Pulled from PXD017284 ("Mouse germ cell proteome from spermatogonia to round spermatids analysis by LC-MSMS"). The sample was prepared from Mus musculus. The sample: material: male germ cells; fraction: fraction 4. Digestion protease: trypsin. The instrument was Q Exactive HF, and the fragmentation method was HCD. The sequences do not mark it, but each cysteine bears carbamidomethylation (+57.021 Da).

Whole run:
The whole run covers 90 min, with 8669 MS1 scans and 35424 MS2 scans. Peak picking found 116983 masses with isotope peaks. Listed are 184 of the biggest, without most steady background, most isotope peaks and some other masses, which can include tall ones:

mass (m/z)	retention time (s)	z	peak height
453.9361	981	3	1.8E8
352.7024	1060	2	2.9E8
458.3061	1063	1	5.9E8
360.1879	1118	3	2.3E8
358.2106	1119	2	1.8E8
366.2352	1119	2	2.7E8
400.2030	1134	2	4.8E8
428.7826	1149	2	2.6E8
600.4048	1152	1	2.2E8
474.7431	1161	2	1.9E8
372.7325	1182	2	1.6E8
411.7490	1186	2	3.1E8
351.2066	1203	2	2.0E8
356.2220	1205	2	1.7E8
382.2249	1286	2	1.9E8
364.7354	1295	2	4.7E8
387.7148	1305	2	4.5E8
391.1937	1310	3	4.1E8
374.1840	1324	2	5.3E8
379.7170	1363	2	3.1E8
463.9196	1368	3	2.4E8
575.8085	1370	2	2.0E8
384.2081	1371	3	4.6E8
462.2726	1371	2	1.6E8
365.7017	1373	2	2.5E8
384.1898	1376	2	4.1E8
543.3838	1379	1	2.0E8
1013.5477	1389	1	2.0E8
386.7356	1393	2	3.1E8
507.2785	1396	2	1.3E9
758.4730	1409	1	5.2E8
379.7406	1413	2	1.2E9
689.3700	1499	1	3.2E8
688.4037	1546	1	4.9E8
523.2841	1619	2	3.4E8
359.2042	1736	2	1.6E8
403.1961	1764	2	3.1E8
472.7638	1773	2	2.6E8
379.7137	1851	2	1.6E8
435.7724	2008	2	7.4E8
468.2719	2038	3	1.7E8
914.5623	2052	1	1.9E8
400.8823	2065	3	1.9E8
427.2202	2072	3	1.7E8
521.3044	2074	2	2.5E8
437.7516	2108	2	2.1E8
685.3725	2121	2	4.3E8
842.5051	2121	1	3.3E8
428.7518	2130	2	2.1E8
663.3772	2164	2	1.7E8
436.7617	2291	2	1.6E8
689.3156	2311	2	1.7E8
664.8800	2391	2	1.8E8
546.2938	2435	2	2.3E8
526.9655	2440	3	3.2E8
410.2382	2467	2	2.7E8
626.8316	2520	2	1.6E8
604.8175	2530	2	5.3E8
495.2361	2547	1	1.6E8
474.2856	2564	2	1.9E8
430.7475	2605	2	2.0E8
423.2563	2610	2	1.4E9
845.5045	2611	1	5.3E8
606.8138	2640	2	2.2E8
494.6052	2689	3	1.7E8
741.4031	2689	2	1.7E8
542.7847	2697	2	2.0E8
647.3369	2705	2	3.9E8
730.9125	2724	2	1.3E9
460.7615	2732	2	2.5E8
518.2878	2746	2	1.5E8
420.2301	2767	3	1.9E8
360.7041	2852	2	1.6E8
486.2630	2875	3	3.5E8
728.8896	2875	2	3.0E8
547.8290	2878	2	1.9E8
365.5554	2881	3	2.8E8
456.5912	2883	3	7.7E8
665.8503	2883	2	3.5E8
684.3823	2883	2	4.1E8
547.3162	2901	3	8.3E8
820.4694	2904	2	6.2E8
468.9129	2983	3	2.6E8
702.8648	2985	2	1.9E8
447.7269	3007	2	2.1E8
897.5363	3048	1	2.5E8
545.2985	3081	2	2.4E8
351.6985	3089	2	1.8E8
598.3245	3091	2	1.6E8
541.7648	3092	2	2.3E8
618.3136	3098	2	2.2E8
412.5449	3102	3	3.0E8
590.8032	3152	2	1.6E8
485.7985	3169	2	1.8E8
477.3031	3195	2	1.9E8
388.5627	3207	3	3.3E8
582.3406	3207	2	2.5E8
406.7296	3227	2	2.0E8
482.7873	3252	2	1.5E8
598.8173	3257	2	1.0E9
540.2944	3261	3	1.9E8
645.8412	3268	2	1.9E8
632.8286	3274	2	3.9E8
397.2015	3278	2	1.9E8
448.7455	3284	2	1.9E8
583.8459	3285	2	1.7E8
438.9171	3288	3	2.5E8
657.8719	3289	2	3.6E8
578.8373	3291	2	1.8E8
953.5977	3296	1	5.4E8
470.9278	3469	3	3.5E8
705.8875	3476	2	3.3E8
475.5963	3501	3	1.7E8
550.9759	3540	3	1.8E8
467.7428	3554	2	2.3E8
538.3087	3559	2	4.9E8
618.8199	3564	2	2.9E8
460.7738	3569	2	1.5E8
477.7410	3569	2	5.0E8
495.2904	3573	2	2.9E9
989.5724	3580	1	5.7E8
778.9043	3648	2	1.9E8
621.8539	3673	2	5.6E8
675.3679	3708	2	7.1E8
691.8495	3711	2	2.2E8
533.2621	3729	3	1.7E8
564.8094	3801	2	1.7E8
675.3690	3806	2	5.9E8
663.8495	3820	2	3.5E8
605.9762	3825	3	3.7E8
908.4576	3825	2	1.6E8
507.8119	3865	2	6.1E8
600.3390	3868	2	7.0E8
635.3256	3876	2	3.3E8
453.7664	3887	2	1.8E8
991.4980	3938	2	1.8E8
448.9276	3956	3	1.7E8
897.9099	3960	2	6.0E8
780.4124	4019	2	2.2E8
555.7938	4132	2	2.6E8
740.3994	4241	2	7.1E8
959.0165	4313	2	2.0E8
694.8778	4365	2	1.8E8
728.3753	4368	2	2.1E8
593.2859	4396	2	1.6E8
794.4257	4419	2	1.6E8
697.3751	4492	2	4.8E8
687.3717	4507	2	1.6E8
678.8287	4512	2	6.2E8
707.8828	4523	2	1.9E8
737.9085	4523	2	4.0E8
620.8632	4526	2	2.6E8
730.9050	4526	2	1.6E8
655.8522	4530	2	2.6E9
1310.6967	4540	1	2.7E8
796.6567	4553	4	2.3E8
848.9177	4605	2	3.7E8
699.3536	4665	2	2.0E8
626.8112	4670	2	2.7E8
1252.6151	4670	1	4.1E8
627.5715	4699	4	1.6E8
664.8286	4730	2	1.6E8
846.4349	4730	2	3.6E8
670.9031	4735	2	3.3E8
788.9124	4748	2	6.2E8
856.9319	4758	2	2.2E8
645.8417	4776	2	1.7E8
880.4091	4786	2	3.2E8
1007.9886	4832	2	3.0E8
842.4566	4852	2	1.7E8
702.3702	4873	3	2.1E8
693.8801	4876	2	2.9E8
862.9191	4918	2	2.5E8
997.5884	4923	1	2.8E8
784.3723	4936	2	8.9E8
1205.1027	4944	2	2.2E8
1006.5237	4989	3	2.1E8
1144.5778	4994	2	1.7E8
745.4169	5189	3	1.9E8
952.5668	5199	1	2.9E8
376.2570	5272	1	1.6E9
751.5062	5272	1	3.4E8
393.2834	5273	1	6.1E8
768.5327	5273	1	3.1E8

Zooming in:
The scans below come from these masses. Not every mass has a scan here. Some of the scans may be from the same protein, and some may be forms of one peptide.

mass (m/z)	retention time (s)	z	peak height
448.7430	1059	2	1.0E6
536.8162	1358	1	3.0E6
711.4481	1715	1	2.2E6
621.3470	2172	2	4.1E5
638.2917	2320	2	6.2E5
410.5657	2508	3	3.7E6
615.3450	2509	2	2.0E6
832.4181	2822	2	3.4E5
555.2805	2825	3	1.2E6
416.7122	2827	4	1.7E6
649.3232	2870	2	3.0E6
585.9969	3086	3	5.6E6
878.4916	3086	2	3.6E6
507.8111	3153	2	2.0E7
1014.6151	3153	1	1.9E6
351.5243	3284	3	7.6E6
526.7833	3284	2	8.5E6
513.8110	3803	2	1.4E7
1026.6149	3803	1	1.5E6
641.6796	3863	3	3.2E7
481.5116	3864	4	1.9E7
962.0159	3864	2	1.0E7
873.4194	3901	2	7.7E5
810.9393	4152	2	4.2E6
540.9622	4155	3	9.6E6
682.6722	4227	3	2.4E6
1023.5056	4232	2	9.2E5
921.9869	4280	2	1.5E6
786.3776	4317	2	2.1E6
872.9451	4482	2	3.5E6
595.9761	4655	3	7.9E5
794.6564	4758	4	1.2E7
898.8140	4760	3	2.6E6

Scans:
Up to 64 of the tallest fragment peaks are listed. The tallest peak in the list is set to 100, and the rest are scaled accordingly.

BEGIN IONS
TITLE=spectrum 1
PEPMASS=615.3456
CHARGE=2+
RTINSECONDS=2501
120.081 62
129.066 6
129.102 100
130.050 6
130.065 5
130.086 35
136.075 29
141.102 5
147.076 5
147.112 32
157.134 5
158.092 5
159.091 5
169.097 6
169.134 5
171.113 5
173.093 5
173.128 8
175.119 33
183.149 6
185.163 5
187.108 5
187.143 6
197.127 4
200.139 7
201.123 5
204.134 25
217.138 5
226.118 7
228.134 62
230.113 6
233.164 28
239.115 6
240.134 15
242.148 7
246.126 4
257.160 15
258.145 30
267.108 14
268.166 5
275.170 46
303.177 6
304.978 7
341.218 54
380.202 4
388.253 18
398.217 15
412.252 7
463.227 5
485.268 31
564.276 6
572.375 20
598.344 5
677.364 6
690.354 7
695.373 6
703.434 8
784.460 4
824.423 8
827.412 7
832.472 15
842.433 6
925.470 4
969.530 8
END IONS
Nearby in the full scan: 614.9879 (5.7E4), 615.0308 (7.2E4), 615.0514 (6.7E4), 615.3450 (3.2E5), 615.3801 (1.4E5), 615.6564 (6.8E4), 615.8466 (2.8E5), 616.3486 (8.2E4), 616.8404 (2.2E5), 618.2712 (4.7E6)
First choice: FIHETLTLQK - 0.99
Protein: X-linked lymphocyte-regulated protein 3A (Xlr3a, Q60595)
Peaks accounted for: 147.112 y1; 275.170 y2; 388.253 y3; 703.434 y6; 832.472 y7; 969.530 y8; 485.268 y8++; 398.217 b3; 842.433 b7; 129.102 y1-H2O; 130.086 y1-NH3; 257.160 y2-H2O; 258.145 y2-NH3; 380.202 b3-H2O; 824.423 b7-H2O; 233.164 a2; 120.081 imm. F

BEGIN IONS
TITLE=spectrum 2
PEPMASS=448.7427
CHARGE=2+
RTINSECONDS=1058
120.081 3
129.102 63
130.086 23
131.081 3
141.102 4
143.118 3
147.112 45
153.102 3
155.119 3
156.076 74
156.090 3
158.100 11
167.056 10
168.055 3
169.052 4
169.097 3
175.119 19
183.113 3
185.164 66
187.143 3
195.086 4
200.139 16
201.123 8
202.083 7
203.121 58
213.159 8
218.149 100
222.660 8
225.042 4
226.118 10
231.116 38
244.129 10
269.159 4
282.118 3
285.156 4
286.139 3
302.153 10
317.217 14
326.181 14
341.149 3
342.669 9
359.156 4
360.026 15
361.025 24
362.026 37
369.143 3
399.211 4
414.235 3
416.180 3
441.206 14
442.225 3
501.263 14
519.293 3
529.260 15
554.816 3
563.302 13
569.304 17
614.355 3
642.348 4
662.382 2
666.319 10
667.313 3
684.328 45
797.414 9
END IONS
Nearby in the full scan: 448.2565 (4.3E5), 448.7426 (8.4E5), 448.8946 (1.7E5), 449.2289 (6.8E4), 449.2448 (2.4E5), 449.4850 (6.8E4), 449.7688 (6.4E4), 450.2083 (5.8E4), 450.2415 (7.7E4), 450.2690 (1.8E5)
First choice: VIDKDGIH - 0.99
Protein: Proteasome subunit beta type-2 (Psmb2, Q9R1P3)
Peaks accounted for: 156.076 y1; 269.159 y2; 326.181 y3; 441.206 y4; 569.304 y5; 285.156 y5++; 684.328 y6; 342.669 y6++; 797.414 y7; 399.211 y7++; 213.159 b2; 666.319 y6-H2O; 667.313 y6-NH3; 185.164 a2; 286.139 internal DGI; 359.156 internal DKD; 414.235 internal KDGI

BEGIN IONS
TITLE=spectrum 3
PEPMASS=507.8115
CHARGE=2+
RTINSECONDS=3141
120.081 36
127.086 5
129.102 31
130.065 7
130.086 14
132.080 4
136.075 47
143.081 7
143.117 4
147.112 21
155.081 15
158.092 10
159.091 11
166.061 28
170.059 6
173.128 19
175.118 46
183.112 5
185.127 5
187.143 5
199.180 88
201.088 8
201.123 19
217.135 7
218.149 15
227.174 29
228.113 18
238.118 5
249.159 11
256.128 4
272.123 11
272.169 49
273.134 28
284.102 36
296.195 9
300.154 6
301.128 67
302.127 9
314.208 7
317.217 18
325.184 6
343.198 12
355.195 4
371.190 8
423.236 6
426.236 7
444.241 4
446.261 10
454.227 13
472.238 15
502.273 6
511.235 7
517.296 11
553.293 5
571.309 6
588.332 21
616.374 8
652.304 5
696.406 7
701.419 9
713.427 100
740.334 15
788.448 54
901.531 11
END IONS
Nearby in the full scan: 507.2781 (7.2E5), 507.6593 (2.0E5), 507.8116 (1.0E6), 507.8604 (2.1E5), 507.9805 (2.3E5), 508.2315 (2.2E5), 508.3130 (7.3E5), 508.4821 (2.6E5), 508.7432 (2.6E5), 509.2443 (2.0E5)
First choice: ILSLAAEVAK - 0.99
Protein: IQ calmodulin-binding motif-containing protein 1 (Iqcb1, Q8BP00)
Peaks accounted for: 147.112 y1; 218.149 y2; 317.217 y3; 446.261 y4; 517.296 y5; 588.332 y6; 701.419 y7; 788.448 y8; 901.531 y9; 227.174 b2; 314.208 b3; 129.102 y1-H2O; 130.086 y1-NH3; 201.123 y2-NH3; 571.309 y6-NH3; 296.195 b3-H2O; 199.180 a2; 272.123 internal AAE; 300.154 internal AEV; 343.198 internal SLAA; 371.190 internal AAEV

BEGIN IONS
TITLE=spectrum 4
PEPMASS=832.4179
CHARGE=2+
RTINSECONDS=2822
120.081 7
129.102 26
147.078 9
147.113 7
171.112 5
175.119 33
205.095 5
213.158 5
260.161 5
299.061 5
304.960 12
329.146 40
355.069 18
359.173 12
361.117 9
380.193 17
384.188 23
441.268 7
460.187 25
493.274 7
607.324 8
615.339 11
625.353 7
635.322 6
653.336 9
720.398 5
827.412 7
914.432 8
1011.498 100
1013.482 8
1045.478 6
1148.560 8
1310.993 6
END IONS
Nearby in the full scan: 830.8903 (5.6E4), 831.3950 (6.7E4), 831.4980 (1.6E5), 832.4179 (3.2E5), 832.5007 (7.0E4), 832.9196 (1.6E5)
First choice: FGTPLHPSPDVFHGR - 0.99
Protein: NEDD4-binding protein 2-like 2 (N4bp2l2, Q8JZS6)
Peaks accounted for: 175.119 y1; 615.339 y5; 827.412 y7; 914.432 y8; 1011.498 y9; 205.095 b2; 653.336 b6; 1148.560 b11; 635.322 b6-H2O; 120.081 imm. F

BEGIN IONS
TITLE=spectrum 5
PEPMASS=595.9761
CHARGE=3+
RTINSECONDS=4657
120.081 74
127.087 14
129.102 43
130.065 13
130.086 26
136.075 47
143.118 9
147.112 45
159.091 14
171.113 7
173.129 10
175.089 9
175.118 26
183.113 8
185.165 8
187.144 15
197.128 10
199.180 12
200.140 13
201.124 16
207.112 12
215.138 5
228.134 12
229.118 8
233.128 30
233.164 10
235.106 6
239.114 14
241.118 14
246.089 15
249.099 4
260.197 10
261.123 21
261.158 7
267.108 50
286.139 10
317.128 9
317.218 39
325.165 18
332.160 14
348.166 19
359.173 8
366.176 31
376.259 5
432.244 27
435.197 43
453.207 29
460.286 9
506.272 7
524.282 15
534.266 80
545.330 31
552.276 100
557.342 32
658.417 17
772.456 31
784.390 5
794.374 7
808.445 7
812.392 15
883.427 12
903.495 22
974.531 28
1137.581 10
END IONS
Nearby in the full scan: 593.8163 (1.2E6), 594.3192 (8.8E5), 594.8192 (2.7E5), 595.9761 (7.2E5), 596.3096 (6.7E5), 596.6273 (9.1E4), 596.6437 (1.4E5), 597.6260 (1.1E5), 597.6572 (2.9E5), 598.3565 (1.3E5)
First choice: HEVSVPYAMNLLN(deam)GIK - 0.99
Protein: RNA-binding protein 7 (Rbm7, Q9CQT2)
Peaks accounted for: 147.112 y1; 260.197 y2; 317.218 y3; 432.244 y4; 545.330 y5; 658.417 y6; 772.456 y7; 903.495 y8; 974.531 y9; 267.108 b2; 366.176 b3; 453.207 b4; 552.276 b5; 325.165 b6++; 812.392 b7; 883.427 b8; 129.102 y1-H2O; 130.086 y1-NH3; 249.099 b2-H2O; 348.166 b3-H2O; 435.197 b4-H2O; 534.266 b5-H2O; 794.374 b7-H2O; 239.114 a2; 524.282 a5; 143.118 internal GI-CO; 171.113 internal GI; 197.128 internal VP; 200.140 internal NL-CO; 201.124 internal EV-CO; 207.112 internal YA-CO; 228.134 internal NL; 229.118 internal EV; 233.128 internal PY-CO; 235.106 internal YA; 246.089 internal MN; 261.123 internal PY; 286.139 internal LN(deam)G; 317.128 internal AMN; 332.160 internal PYA; 359.173 internal MNL; 136.075 imm. Y

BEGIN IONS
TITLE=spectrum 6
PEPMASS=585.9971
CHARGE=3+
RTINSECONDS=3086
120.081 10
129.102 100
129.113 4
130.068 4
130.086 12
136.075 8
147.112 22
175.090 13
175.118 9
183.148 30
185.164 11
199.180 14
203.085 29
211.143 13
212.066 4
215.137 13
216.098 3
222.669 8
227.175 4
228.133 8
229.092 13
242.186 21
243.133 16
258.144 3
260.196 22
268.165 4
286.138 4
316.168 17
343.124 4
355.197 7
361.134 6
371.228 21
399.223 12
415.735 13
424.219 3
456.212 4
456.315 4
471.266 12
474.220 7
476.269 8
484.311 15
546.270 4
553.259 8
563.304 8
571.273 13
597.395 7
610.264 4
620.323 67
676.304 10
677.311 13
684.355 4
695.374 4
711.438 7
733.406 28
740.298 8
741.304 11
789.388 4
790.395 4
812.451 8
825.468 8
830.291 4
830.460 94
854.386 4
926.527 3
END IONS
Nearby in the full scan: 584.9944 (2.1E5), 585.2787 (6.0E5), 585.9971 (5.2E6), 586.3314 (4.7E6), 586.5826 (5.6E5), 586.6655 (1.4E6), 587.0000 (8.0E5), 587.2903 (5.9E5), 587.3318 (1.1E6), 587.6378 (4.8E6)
First choice: LKEIINNTPLGSSELK - 0.99
Protein: IQ calmodulin-binding motif-containing protein 1 (Iqcb1, Q8BP00)
Peaks accounted for: 147.112 y1; 260.196 y2; 476.269 y4; 563.304 y5; 620.323 y6; 733.406 y7; 830.460 y8; 415.735 y8++; 242.186 b2; 371.228 b3; 484.311 b4; 597.395 b5; 711.438 b6; 926.527 b8; 129.102 y1-H2O; 130.086 y1-NH3; 546.270 y5-NH3; 812.451 y8-H2O; 456.315 a4; 183.148 internal PL-CO; 199.180 internal II-CO; 211.143 internal PL; 215.137 internal EI-CO; 216.098 internal NT; 227.175 internal II; 228.133 internal IN; 229.092 internal NN; 243.133 internal EI; 258.144 internal KE; 268.165 internal PLG; 355.197 internal PLGS; 361.134 internal GSSE; 571.273 internal PLGSSE

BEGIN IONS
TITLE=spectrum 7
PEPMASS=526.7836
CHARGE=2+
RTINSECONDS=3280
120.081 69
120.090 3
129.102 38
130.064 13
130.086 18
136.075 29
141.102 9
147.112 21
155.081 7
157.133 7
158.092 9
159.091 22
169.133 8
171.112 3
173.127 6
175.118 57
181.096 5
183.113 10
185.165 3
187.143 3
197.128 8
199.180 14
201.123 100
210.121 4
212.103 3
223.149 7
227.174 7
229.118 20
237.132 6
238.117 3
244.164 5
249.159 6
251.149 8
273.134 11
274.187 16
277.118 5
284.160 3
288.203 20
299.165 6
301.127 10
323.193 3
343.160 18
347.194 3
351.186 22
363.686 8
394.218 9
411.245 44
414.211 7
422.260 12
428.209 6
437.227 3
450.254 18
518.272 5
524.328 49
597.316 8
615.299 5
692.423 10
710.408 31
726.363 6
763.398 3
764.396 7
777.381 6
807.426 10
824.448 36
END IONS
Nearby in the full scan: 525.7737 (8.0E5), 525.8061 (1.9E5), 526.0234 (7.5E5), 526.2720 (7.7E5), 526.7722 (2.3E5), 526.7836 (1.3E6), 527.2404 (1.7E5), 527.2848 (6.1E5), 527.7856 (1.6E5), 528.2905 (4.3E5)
First choice: DLNWIHVR - 0.99
Protein: Kinesin-like protein KIF20A (Kif20a, P97329)
Peaks accounted for: 175.118 y1; 274.187 y2; 411.245 y3; 524.328 y4; 710.408 y5; 824.448 y6; 229.118 b2; 343.160 b3; 158.092 y1-NH3; 394.218 y3-NH3; 347.194 y5-NH3++; 807.426 y6-NH3; 201.123 a2; 518.272 precursor-NH3++; 237.132 internal HV; 251.149 internal IH; 273.134 internal NW-CO; 301.127 internal NW; 414.211 internal LNW; 437.227 internal WIH; 159.091 imm. W

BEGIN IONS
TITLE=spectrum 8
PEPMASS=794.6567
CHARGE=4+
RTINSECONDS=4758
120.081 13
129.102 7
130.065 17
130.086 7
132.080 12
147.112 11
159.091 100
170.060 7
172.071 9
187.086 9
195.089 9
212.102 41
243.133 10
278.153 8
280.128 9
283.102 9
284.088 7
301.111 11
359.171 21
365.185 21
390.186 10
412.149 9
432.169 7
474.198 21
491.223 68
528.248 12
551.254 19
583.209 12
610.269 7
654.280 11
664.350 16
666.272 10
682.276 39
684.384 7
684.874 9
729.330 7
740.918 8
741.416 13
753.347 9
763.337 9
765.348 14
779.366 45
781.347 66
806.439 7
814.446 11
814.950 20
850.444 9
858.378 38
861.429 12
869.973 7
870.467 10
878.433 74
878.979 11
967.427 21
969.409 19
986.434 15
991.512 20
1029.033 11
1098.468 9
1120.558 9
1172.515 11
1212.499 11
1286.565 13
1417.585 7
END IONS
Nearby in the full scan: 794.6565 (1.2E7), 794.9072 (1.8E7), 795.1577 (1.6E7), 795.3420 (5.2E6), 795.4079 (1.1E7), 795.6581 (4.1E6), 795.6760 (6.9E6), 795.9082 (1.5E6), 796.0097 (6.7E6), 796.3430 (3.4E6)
First choice: none found

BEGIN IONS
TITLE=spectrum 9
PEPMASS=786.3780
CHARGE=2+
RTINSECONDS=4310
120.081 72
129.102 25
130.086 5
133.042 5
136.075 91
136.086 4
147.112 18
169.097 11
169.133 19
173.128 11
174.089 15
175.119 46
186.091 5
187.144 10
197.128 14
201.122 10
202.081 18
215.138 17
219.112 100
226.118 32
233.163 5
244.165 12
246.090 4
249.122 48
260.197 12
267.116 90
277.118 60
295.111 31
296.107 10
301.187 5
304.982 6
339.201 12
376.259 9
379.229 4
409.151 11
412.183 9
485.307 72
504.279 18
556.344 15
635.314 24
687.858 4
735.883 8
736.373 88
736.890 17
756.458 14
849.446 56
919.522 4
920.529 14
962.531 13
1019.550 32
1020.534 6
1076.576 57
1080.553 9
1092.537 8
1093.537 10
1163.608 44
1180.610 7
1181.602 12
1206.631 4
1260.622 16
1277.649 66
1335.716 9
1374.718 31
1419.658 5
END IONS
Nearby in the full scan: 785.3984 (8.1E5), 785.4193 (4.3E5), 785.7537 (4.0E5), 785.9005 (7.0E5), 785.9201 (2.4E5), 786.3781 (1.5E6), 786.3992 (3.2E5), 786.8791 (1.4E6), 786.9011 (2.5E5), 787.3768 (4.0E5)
First choice: YMNSGGLLTMSLER - 0.99
Protein: Serine/threonine-protein kinase 31 (Stk31, Q99MW1)
Peaks accounted for: 175.119 y1; 504.279 y4; 635.314 y5; 736.373 y6; 849.446 y7; 962.531 y8; 1019.550 y9; 1076.576 y10; 1163.608 y11; 1277.649 y12; 295.111 b2; 409.151 b3; 1260.622 y12-NH3; 267.116 a2; 173.128 internal SL-CO; 187.144 internal LT-CO; 197.128 internal LT-H2O; 201.122 internal SL; 202.081 internal NS; 215.138 internal LT; 246.090 internal MN; 136.075 imm. Y
Likely interfering peptide: FELTCYSLAPQIK (2+, m/z 785.40): 147.112 y1; 260.197 y2; 277.118 b2; 485.307 y4; 556.344 y5; 756.458 y7; 919.522 y8

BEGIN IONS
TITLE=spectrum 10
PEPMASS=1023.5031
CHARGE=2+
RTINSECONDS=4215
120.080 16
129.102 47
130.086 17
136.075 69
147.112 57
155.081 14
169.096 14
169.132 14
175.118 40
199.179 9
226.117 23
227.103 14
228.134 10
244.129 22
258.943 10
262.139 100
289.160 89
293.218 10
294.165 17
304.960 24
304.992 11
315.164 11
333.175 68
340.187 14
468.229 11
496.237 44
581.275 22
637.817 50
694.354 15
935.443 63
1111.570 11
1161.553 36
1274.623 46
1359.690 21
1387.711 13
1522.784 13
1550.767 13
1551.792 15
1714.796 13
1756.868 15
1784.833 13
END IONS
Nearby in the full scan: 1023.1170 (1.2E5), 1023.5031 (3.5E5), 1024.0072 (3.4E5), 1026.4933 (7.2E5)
First choice: RHPYFYAPELLYYAN(deam)K - 0.99
Protein: Albumin (ALB, P02769, Bos taurus), a common contaminant
Peaks accounted for: 147.112 y1; 262.139 y2; 333.175 y3; 496.237 y4; 1111.570 y9; 294.165 b2; 935.443 b7; 1161.553 b9; 581.275 b9++; 1274.623 b10; 637.817 b10++; 1387.711 b11; 694.354 b11++; 1550.767 b12; 129.102 y1-H2O; 130.086 y1-NH3; 244.129 y2-H2O; 315.164 y3-H2O; 1522.784 a12; 169.096 internal AP; 227.103 internal PE; 340.187 internal PEL; 120.080 imm. F; 136.075 imm. Y

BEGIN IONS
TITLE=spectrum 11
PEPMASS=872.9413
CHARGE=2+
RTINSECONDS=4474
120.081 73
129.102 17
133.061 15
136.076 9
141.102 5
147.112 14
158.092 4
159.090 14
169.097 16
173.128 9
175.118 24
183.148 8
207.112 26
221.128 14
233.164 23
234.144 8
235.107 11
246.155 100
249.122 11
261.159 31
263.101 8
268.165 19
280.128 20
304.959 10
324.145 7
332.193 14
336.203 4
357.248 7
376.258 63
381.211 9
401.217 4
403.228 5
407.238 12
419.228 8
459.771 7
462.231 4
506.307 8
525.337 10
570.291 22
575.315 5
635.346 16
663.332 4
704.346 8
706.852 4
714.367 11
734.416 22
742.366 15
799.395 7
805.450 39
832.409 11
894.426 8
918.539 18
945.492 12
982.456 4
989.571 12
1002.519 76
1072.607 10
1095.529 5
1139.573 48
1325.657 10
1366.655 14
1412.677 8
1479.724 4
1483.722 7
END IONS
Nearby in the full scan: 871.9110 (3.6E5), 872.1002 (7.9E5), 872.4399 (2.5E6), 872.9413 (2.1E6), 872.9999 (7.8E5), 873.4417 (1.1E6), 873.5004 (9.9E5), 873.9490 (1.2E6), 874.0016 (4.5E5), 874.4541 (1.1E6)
First choice: LFASWHGLQELTDAR picked at isotope +1 - 0.99
Protein: IQ calmodulin-binding motif-containing protein 1 (Iqcb1, Q8BP00)
Peaks accounted for: 175.118 y1; 246.155 y2; 462.231 y4; 575.315 y5; 704.346 y6; 832.409 y7; 945.492 y8; 1002.519 y9; 1139.573 y10; 570.291 y10++; 1325.657 y11; 663.332 y11++; 1412.677 y12; 706.852 y12++; 1483.722 y13; 261.159 b2; 332.193 b3; 419.228 b4; 742.366 b6; 799.395 b7; 158.092 y1-NH3; 401.217 b4-H2O; 1366.655 b12-NH3; 233.164 a2; 714.367 a6; 324.145 internal WH; 120.081 imm. F; 159.090 imm. W

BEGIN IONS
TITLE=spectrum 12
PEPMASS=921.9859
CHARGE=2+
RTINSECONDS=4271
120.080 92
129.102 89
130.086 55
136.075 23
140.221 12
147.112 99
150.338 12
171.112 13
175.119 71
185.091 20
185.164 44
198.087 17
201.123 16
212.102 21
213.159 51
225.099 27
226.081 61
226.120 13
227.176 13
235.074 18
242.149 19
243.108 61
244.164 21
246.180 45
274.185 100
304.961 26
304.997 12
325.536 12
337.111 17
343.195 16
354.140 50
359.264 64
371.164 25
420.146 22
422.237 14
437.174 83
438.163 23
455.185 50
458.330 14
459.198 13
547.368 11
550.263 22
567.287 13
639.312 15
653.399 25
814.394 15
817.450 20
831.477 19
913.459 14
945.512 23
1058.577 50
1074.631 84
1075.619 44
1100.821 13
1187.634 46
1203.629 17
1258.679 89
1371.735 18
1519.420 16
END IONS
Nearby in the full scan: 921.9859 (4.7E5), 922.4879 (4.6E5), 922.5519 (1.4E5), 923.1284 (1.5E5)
First choice: QNQTLAELQNNMVLVK - 0.99
Protein: Kinesin-like protein KIF20A (Kif20a, P97329)
Peaks accounted for: 147.112 y1; 246.180 y2; 359.264 y3; 458.330 y4; 817.450 y7; 945.512 y8; 1058.577 y9; 1187.634 y10; 1258.679 y11; 1371.735 y12; 243.108 b2; 371.164 b3; 129.102 y1-H2O; 130.086 y1-NH3; 225.099 b2-H2O; 226.081 b2-NH3; 354.140 b3-NH3; 455.185 b4-NH3; 567.287 b5-H2O; 639.312 b6-NH3; 913.459 precursor-NH3++; 343.195 internal QTL; 459.198 internal NNMV

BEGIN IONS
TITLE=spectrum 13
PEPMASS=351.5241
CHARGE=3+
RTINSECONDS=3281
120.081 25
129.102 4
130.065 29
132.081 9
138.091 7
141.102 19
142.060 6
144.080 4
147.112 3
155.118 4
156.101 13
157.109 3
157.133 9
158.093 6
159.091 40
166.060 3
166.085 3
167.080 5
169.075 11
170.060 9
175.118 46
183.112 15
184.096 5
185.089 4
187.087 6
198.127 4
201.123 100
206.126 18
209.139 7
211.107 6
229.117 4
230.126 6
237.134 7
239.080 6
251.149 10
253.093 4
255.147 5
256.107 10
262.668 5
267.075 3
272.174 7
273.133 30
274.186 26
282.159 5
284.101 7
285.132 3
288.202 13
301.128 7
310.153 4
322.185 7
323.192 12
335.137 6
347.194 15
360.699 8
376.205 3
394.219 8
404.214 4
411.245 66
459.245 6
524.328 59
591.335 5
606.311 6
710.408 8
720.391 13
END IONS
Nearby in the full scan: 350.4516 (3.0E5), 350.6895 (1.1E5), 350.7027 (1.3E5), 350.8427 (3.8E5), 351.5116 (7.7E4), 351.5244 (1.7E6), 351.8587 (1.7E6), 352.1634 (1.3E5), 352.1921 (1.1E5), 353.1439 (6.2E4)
The same neutral mass as scan 7, at another charge and at about the same time. The peaks in common include scan 7's b2, y1, y2, y3, y4 and y5.
First choice: DLNWIHVR - 0.99
Protein: Kinesin-like protein KIF20A (Kif20a, P97329)
Peaks accounted for: 175.118 y1; 274.186 y2; 411.245 y3; 206.126 y3++; 524.328 y4; 262.668 y4++; 710.408 y5; 229.117 b2; 157.109 y1-H2O; 158.093 y1-NH3; 394.219 y3-NH3; 347.194 y5-NH3++; 404.214 y6-NH3++; 211.107 b2-H2O; 201.123 a2; 209.139 internal HV-CO; 237.134 internal HV; 251.149 internal IH; 273.133 internal NW-CO; 301.128 internal NW; 159.091 imm. W

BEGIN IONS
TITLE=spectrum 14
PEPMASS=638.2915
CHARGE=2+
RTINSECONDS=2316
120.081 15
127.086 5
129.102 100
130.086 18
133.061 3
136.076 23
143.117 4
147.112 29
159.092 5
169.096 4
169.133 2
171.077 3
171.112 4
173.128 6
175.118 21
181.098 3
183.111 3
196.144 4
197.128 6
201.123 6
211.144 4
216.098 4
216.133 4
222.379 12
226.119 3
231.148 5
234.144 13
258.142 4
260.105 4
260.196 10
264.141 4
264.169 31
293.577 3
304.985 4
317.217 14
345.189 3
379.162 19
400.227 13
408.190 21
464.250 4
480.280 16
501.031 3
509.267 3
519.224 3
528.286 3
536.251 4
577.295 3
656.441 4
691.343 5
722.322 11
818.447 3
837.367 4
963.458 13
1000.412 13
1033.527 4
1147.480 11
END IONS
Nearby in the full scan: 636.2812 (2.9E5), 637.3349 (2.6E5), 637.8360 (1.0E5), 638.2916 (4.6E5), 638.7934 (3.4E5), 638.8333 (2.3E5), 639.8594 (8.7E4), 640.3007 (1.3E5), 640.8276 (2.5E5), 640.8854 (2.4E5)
First choice: KFYDWQCTK - 0.99
Protein: Serine/threonine-protein kinase 31 (Stk31, Q99MW1)
Peaks accounted for: 147.112 y1; 408.190 y3; 536.251 y4; 722.322 y5; 1000.412 y7; 1147.480 y8; 129.102 y1-H2O; 130.086 y1-NH3; 519.224 y4-NH3; 120.081 imm. F; 136.076 imm. Y; 159.092 imm. W

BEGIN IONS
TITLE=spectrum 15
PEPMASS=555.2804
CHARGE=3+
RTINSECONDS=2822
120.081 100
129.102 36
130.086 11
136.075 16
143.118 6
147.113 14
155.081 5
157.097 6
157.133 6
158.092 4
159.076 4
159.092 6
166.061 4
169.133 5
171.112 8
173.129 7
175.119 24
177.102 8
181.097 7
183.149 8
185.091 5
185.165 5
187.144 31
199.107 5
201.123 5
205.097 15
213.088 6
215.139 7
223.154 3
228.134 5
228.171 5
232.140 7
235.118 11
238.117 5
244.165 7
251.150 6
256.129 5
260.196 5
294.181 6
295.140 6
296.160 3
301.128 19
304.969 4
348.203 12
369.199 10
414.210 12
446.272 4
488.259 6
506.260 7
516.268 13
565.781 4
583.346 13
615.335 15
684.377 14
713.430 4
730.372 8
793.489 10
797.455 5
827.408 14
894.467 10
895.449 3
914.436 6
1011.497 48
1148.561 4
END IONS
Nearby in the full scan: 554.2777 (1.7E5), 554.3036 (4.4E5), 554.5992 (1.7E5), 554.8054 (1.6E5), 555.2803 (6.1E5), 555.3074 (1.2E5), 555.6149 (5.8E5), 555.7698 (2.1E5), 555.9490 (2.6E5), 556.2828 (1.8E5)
The same neutral mass as scan 4, in a different charge state and at about the same time. The peaks in common include that scan's b2, y1, y5, y7 and y9.
First choice: FGTPLHPSPDVFHGR - 0.99
Protein: NEDD4-binding protein 2-like 2 (N4bp2l2, Q8JZS6)
Peaks accounted for: 175.119 y1; 232.140 y2; 369.199 y3; 516.268 y4; 615.335 y5; 827.408 y7; 414.210 y7++; 1011.497 y9; 506.260 y14+++; 205.097 b2; 158.092 y1-NH3; 565.781 b11-H2O++; 177.102 a2; 157.097 internal PS-CO; 159.076 internal GT; 171.112 internal TP-CO; 181.097 internal TP-H2O; 185.091 internal PS; 199.107 internal TP; 213.088 internal PD; 223.154 internal LH-CO; 235.118 internal HP; 238.117 internal GTP-H2O; 251.150 internal LH; 256.129 internal GTP; 348.203 internal PLH; 120.081 imm. F

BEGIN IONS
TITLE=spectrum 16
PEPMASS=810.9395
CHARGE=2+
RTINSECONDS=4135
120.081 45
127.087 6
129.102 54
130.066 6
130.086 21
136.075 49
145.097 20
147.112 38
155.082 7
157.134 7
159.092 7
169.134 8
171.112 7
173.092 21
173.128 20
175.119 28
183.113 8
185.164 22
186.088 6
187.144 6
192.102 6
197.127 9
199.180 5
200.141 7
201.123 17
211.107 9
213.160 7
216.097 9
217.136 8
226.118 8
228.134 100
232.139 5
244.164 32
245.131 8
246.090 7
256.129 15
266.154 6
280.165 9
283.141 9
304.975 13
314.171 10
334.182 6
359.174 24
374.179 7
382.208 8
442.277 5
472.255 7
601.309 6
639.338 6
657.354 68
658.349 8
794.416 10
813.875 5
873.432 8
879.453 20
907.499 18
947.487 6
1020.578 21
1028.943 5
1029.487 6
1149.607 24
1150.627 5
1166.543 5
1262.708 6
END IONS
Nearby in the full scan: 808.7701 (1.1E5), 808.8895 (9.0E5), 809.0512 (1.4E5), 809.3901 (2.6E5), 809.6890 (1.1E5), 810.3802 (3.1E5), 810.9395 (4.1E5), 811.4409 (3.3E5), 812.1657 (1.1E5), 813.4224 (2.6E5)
First choice: LNMLEIIHPGQVEK - 0.99
Protein: IQ calmodulin-binding motif-containing protein 1 (Iqcb1, Q8BP00)
Peaks accounted for: 147.112 y1; 657.354 y6; 794.416 y7; 907.499 y8; 1020.578 y9; 1262.708 y11; 228.134 b2; 359.174 b3; 472.255 b4; 129.102 y1-H2O; 130.086 y1-NH3; 211.107 b2-NH3; 200.141 a2; 283.141 internal PGQ; 382.208 internal PGQV

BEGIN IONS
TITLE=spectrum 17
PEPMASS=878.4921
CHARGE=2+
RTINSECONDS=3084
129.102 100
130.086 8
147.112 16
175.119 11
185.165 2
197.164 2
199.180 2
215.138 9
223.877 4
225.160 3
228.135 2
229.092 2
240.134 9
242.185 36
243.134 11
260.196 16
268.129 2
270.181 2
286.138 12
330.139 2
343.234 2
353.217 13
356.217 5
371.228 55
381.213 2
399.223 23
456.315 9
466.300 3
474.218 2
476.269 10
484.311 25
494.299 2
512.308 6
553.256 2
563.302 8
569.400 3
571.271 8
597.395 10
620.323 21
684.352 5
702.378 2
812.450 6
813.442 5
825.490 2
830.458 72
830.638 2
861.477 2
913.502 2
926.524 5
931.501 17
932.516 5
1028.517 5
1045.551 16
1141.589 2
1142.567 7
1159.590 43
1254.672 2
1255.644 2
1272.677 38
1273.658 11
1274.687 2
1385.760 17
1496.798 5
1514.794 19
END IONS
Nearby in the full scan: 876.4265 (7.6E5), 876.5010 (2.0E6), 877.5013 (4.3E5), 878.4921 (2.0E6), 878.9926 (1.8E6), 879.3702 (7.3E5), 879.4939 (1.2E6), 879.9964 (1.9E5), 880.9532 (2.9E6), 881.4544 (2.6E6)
The same neutral mass as scan 6, in a different charge state and at about the same time. Shared peaks include that scan's b5, b8, y1, y2, y4, y5, y6 and y8.
First choice: LKEIINNTPLGSSELK - 0.99
Protein: IQ calmodulin-binding motif-containing protein 1 (Iqcb1, Q8BP00)
Peaks accounted for: 147.112 y1; 260.196 y2; 476.269 y4; 563.302 y5; 620.323 y6; 830.458 y8; 931.501 y9; 1045.551 y10; 1159.590 y11; 1272.677 y12; 1385.760 y13; 1514.794 y14; 242.185 b2; 371.228 b3; 484.311 b4; 597.395 b5; 926.524 b8; 1496.798 b14; 129.102 y1-H2O; 130.086 y1-NH3; 812.450 y8-H2O; 913.502 y9-H2O; 1028.517 y10-NH3; 1141.589 y11-H2O; 1142.567 y11-NH3; 1254.672 y12-H2O; 1255.644 y12-NH3; 225.160 b2-NH3; 353.217 b3-H2O; 466.300 b4-H2O; 343.234 a3; 456.315 a4; 569.400 a5; 215.138 internal EI-CO; 228.135 internal IN; 229.092 internal NN; 243.134 internal EI; 330.139 internal NNT; 356.217 internal EII; 571.271 internal PLGSSE

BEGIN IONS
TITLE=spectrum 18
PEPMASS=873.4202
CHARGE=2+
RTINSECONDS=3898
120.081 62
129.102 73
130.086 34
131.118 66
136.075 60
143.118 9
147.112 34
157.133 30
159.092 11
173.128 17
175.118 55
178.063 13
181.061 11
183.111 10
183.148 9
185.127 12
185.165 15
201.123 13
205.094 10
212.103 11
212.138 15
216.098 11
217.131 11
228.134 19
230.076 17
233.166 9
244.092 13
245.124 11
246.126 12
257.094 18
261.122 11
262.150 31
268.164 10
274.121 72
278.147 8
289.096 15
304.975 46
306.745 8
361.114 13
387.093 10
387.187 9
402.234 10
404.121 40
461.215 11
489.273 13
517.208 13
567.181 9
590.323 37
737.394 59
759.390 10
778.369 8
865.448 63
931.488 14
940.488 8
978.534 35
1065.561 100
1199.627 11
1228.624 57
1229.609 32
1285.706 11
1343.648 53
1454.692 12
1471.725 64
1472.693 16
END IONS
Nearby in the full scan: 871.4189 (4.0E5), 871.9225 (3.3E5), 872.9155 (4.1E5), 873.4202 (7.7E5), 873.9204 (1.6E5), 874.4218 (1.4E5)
First choice: LCQDYSLQFTNLSR picked at isotope +1 - 0.99
Protein: X-linked lymphocyte-regulated protein 3A (Xlr3a, Q60595)
Peaks accounted for: 175.118 y1; 262.150 y2; 489.273 y4; 590.323 y5; 737.394 y6; 865.448 y7; 978.534 y8; 1065.561 y9; 1228.624 y10; 1343.648 y11; 1471.725 y12; 274.121 b2; 517.208 b4; 245.124 y2-NH3; 1454.692 y12-NH3; 246.126 a2; 173.128 internal SL-CO; 183.111 internal SL-H2O; 201.123 internal SL; 216.098 internal TN; 228.134 internal NL; 244.092 internal QD; 289.096 internal CQ; 404.121 internal CQD; 567.181 internal CQDY; 120.081 imm. F; 136.075 imm. Y

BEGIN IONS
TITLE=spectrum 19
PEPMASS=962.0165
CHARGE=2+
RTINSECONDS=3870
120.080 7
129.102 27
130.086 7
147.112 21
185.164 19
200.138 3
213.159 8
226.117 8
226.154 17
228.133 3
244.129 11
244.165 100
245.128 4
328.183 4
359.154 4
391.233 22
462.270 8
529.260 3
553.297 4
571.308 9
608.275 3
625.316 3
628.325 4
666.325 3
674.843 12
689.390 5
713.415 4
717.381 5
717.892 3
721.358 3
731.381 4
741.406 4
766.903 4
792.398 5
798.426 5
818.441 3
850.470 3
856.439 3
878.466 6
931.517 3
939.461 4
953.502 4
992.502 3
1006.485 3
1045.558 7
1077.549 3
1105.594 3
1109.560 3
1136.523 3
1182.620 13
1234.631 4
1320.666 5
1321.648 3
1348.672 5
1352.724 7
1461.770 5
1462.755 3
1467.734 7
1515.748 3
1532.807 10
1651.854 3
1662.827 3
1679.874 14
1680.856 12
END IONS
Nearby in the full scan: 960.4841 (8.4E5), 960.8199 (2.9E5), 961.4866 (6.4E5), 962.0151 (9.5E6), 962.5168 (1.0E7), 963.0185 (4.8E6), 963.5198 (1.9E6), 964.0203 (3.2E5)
Relative to scan 2, the neutral mass is about 1026.55 Da heavier. Recurring here: that scan's b2. Moved by the same mass, divided by the ion's charge: that scan's y1 to 1182.620 (y10 here), y3 to 1352.724 (y12 here), y4 to 1467.734 (y13 here), y5++ to 798.426 (y14++ here).
First choice: VIDKDGIHNLENIAFPK - 0.99
Protein: Proteasome subunit beta type-2 (Psmb2, Q9R1P3)
Peaks accounted for: 147.112 y1; 244.165 y2; 391.233 y3; 462.270 y4; 689.390 y6; 818.441 y7; 931.517 y8; 1045.558 y9; 1182.620 y10; 1352.724 y12; 1467.734 y13; 798.426 y14++; 213.159 b2; 328.183 b3; 571.308 b5; 628.325 b6; 741.406 b7; 878.466 b8; 992.502 b9; 1105.594 b10; 553.297 b10++; 1234.631 b11; 1348.672 b12; 674.843 b12++; 1461.770 b13; 731.381 b13++; 1532.807 b14; 766.903 b14++; 1679.874 b15; 129.102 y1-H2O; 130.086 y1-NH3; 226.154 y2-H2O; 666.325 b12-NH3++; 1515.748 b14-NH3; 1662.827 b15-NH3; 185.164 a2; 713.415 a7; 850.470 a8; 953.502 precursor-NH3++; 200.138 internal NL-CO; 228.133 internal NL; 244.129 internal DK; 245.128 internal FP; 359.154 internal DKD; 120.080 imm. F

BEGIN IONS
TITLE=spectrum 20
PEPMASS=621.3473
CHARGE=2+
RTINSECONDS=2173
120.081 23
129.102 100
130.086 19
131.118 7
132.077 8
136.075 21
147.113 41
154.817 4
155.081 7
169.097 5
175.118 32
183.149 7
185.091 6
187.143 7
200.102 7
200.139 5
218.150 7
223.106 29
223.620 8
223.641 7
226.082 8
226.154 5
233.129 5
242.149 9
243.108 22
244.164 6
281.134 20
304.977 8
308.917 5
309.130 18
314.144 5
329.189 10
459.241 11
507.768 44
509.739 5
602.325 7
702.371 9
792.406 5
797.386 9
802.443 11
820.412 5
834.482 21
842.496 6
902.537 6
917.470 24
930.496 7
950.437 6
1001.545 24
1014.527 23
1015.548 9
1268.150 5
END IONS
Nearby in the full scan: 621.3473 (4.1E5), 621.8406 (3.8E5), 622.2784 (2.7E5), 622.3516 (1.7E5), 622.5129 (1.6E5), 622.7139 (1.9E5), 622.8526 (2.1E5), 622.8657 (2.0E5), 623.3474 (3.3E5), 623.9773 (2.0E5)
First choice: KVPPSLLCEAK - 0.99
Protein: p21-activated protein kinase-interacting protein 1 (Pak1ip1, Q9DCE5)
Peaks accounted for: 147.113 y1; 218.150 y2; 917.470 y8; 459.241 y8++; 1014.527 y9; 507.768 y9++; 129.102 y1-H2O; 130.086 y1-NH3; 200.139 y2-H2O

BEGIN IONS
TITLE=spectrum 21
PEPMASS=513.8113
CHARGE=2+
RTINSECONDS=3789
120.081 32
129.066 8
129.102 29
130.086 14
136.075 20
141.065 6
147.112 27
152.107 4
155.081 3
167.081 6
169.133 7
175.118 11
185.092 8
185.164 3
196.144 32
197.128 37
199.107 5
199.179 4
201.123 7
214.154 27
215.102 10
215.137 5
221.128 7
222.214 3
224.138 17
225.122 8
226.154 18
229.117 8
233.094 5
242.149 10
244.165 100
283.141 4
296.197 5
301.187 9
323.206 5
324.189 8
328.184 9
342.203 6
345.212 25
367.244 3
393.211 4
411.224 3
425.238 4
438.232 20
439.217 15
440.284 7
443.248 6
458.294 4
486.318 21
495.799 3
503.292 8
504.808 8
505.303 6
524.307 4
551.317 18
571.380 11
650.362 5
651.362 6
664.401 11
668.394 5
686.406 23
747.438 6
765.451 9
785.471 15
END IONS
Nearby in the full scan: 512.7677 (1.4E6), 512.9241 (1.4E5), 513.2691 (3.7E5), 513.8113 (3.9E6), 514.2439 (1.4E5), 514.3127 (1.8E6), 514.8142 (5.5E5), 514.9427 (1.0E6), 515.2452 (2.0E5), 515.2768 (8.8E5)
First choice: QLVDLLTPK - 0.99
Protein: IQ calmodulin-binding motif-containing protein 1 (Iqcb1, Q8BP00)
Peaks accounted for: 147.112 y1; 244.165 y2; 345.212 y3; 458.294 y4; 571.380 y5; 686.406 y6; 785.471 y7; 242.149 b2; 129.102 y1-H2O; 130.086 y1-NH3; 226.154 y2-H2O; 328.184 y3-NH3; 440.284 y4-H2O; 668.394 y6-H2O; 224.138 b2-H2O; 225.122 b2-NH3; 323.206 b3-H2O; 324.189 b3-NH3; 438.232 b4-H2O; 439.217 b4-NH3; 551.317 b5-H2O; 664.401 b6-H2O; 765.451 b7-H2O; 214.154 a2; 504.808 precursor-H2O++; 505.303 precursor-NH3++; 197.128 internal LT-H2O; 199.107 internal TP; 201.123 internal DL-CO; 215.102 internal VD; 215.137 internal LT; 229.117 internal DL; 342.203 internal DLL; 443.248 internal DLLT

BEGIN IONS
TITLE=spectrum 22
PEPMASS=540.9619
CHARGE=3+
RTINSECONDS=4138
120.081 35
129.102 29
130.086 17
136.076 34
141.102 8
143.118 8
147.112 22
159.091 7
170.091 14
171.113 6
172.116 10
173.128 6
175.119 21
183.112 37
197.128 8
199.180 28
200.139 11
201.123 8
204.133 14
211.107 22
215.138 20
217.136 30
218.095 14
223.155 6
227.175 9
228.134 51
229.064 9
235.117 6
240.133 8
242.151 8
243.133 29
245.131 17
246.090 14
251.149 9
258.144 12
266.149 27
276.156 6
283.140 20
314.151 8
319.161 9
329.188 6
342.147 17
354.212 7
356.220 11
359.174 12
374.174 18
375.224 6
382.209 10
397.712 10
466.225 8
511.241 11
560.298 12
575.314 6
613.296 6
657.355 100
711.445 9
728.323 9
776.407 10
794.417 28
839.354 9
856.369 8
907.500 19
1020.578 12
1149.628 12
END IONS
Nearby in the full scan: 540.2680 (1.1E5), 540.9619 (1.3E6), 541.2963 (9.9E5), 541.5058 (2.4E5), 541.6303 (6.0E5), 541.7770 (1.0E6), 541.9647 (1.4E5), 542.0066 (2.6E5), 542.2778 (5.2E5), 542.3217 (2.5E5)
The same neutral mass as scan 16, in a different charge state and at about the same time. The peaks in common include that scan's b2, b3, y1, y6, y7, y8 and y9.
First choice: LNMLEIIHPGQVEK - 0.99
Protein: IQ calmodulin-binding motif-containing protein 1 (Iqcb1, Q8BP00)
Peaks accounted for: 147.112 y1; 276.156 y2; 375.224 y3; 560.298 y5; 657.355 y6; 329.188 y6++; 794.417 y7; 397.712 y7++; 907.500 y8; 1020.578 y9; 1149.628 y10; 575.314 y10++; 228.134 b2; 359.174 b3; 129.102 y1-H2O; 130.086 y1-NH3; 258.144 y2-H2O; 776.407 y7-H2O; 211.107 b2-NH3; 342.147 b3-NH3; 200.139 a2; 283.140 internal PGQ; 356.220 internal LEI; 374.174 internal MLE; 382.209 internal PGQV

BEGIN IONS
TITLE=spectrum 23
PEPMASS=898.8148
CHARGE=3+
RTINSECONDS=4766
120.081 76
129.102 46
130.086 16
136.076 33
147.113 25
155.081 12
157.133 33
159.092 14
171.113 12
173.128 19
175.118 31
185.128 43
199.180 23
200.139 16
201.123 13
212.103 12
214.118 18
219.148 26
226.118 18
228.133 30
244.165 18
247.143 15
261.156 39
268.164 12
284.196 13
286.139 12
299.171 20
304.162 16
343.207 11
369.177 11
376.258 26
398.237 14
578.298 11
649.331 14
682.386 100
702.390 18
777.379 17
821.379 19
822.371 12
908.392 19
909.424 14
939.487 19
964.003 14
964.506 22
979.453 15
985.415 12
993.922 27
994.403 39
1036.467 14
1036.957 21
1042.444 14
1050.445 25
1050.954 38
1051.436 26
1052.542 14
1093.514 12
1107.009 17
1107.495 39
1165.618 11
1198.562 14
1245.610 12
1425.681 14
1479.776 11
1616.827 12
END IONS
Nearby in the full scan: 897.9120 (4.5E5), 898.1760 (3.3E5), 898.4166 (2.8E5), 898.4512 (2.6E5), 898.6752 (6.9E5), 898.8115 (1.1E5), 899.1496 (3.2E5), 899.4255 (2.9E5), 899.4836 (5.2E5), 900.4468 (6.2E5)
First choice: ALVNLAADPNVHWQLLAADPELPAR - 0.90
Protein: Protein HGH1 homolog (Hgh1, Q8C3I8)
Peaks accounted for: 175.118 y1; 343.207 y3; 682.386 y6; 939.487 y9; 1479.776 y13; 964.003 y17++; 185.128 b2; 284.196 b3; 398.237 b4; 157.133 a2; 299.171 internal NLA; 159.092 imm. W; 964.506 y17++ M+1

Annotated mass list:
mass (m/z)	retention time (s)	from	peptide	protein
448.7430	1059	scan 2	VIDKDGIH	Psmb2
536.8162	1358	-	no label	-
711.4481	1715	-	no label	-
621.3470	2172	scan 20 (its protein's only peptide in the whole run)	KVPPSLLCEAK	Pak1ip1 (rests on one peptide)
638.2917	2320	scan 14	KFYDWQCTK	Stk31
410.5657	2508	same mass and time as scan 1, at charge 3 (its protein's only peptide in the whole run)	FIHETLTLQK	Xlr3a (rests on one peptide)
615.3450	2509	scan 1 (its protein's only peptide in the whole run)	FIHETLTLQK	Xlr3a (rests on one peptide)
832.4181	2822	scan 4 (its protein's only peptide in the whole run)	FGTPLHPSPDVFHGR	N4bp2l2 (rests on one peptide)
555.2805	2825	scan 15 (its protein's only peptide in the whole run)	FGTPLHPSPDVFHGR	N4bp2l2 (rests on one peptide)
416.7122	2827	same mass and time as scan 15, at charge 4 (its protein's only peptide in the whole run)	FGTPLHPSPDVFHGR	N4bp2l2 (rests on one peptide)
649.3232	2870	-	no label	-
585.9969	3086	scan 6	LKEIINNTPLGSSELK	Iqcb1
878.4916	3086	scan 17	LKEIINNTPLGSSELK	Iqcb1
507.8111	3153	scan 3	ILSLAAEVAK	Iqcb1
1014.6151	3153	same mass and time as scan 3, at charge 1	ILSLAAEVAK	Iqcb1
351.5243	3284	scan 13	DLNWIHVR	Kif20a
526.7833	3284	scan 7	DLNWIHVR	Kif20a
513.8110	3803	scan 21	QLVDLLTPK	Iqcb1
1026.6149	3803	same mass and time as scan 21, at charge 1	QLVDLLTPK	Iqcb1
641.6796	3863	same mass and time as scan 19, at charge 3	VIDKDGIHNLENIAFPK	Psmb2
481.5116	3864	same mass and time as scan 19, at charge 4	VIDKDGIHNLENIAFPK	Psmb2
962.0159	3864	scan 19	VIDKDGIHNLENIAFPK	Psmb2
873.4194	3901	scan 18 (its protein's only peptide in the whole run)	LCQDYSLQFTNLSR picked at isotope +1	Xlr3a (rests on one peptide)
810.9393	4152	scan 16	LNMLEIIHPGQVEK	Iqcb1
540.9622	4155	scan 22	LNMLEIIHPGQVEK	Iqcb1
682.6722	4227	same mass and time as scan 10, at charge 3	RHPYFYAPELLYYAN(deam)K	ALB of Bos taurus, a contaminant
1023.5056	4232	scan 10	RHPYFYAPELLYYAN(deam)K	ALB of Bos taurus, a contaminant
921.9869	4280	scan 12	QNQTLAELQNNMVLVK	Kif20a
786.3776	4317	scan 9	YMNSGGLLTMSLER	Stk31
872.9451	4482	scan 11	LFASWHGLQELTDAR picked at isotope +1	Iqcb1
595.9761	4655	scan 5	HEVSVPYAMNLLN(deam)GIK	Rbm7
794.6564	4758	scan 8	no label	-
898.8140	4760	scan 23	ALVNLAADPNVHWQLLAADPELPAR	Hgh1

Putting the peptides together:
- Scans 1 and 18: 2 peptides of X-linked lymphocyte-regulated protein 3A (Xlr3a, Q60595). These scans cover residues 113-126 and 152-161 of its 226 residues.
- Scans 2 and 19: 2 peptides of Proteasome subunit beta type-2 (Psmb2, Q9R1P3). These scans cover residues 182-198 of its 201 residues.
- Scans 3, 6, 11, 16, 17, 21 and 22: 5 peptides of IQ calmodulin-binding motif-containing protein 1 (Iqcb1, Q8BP00). These scans cover residues 10-19, 32-47, 276-284, 368-381 and 440-454 of its 598 residues.
- Scans 7, 12 and 13: 2 peptides of Kinesin-like protein KIF20A (Kif20a, P97329). These scans cover residues 342-349 and 783-798 of its 887 residues.
- Scans 9 and 14: 2 peptides of Serine/threonine-protein kinase 31 (Stk31, Q99MW1). These scans cover residues 498-506 and 716-729 of its 1018 residues.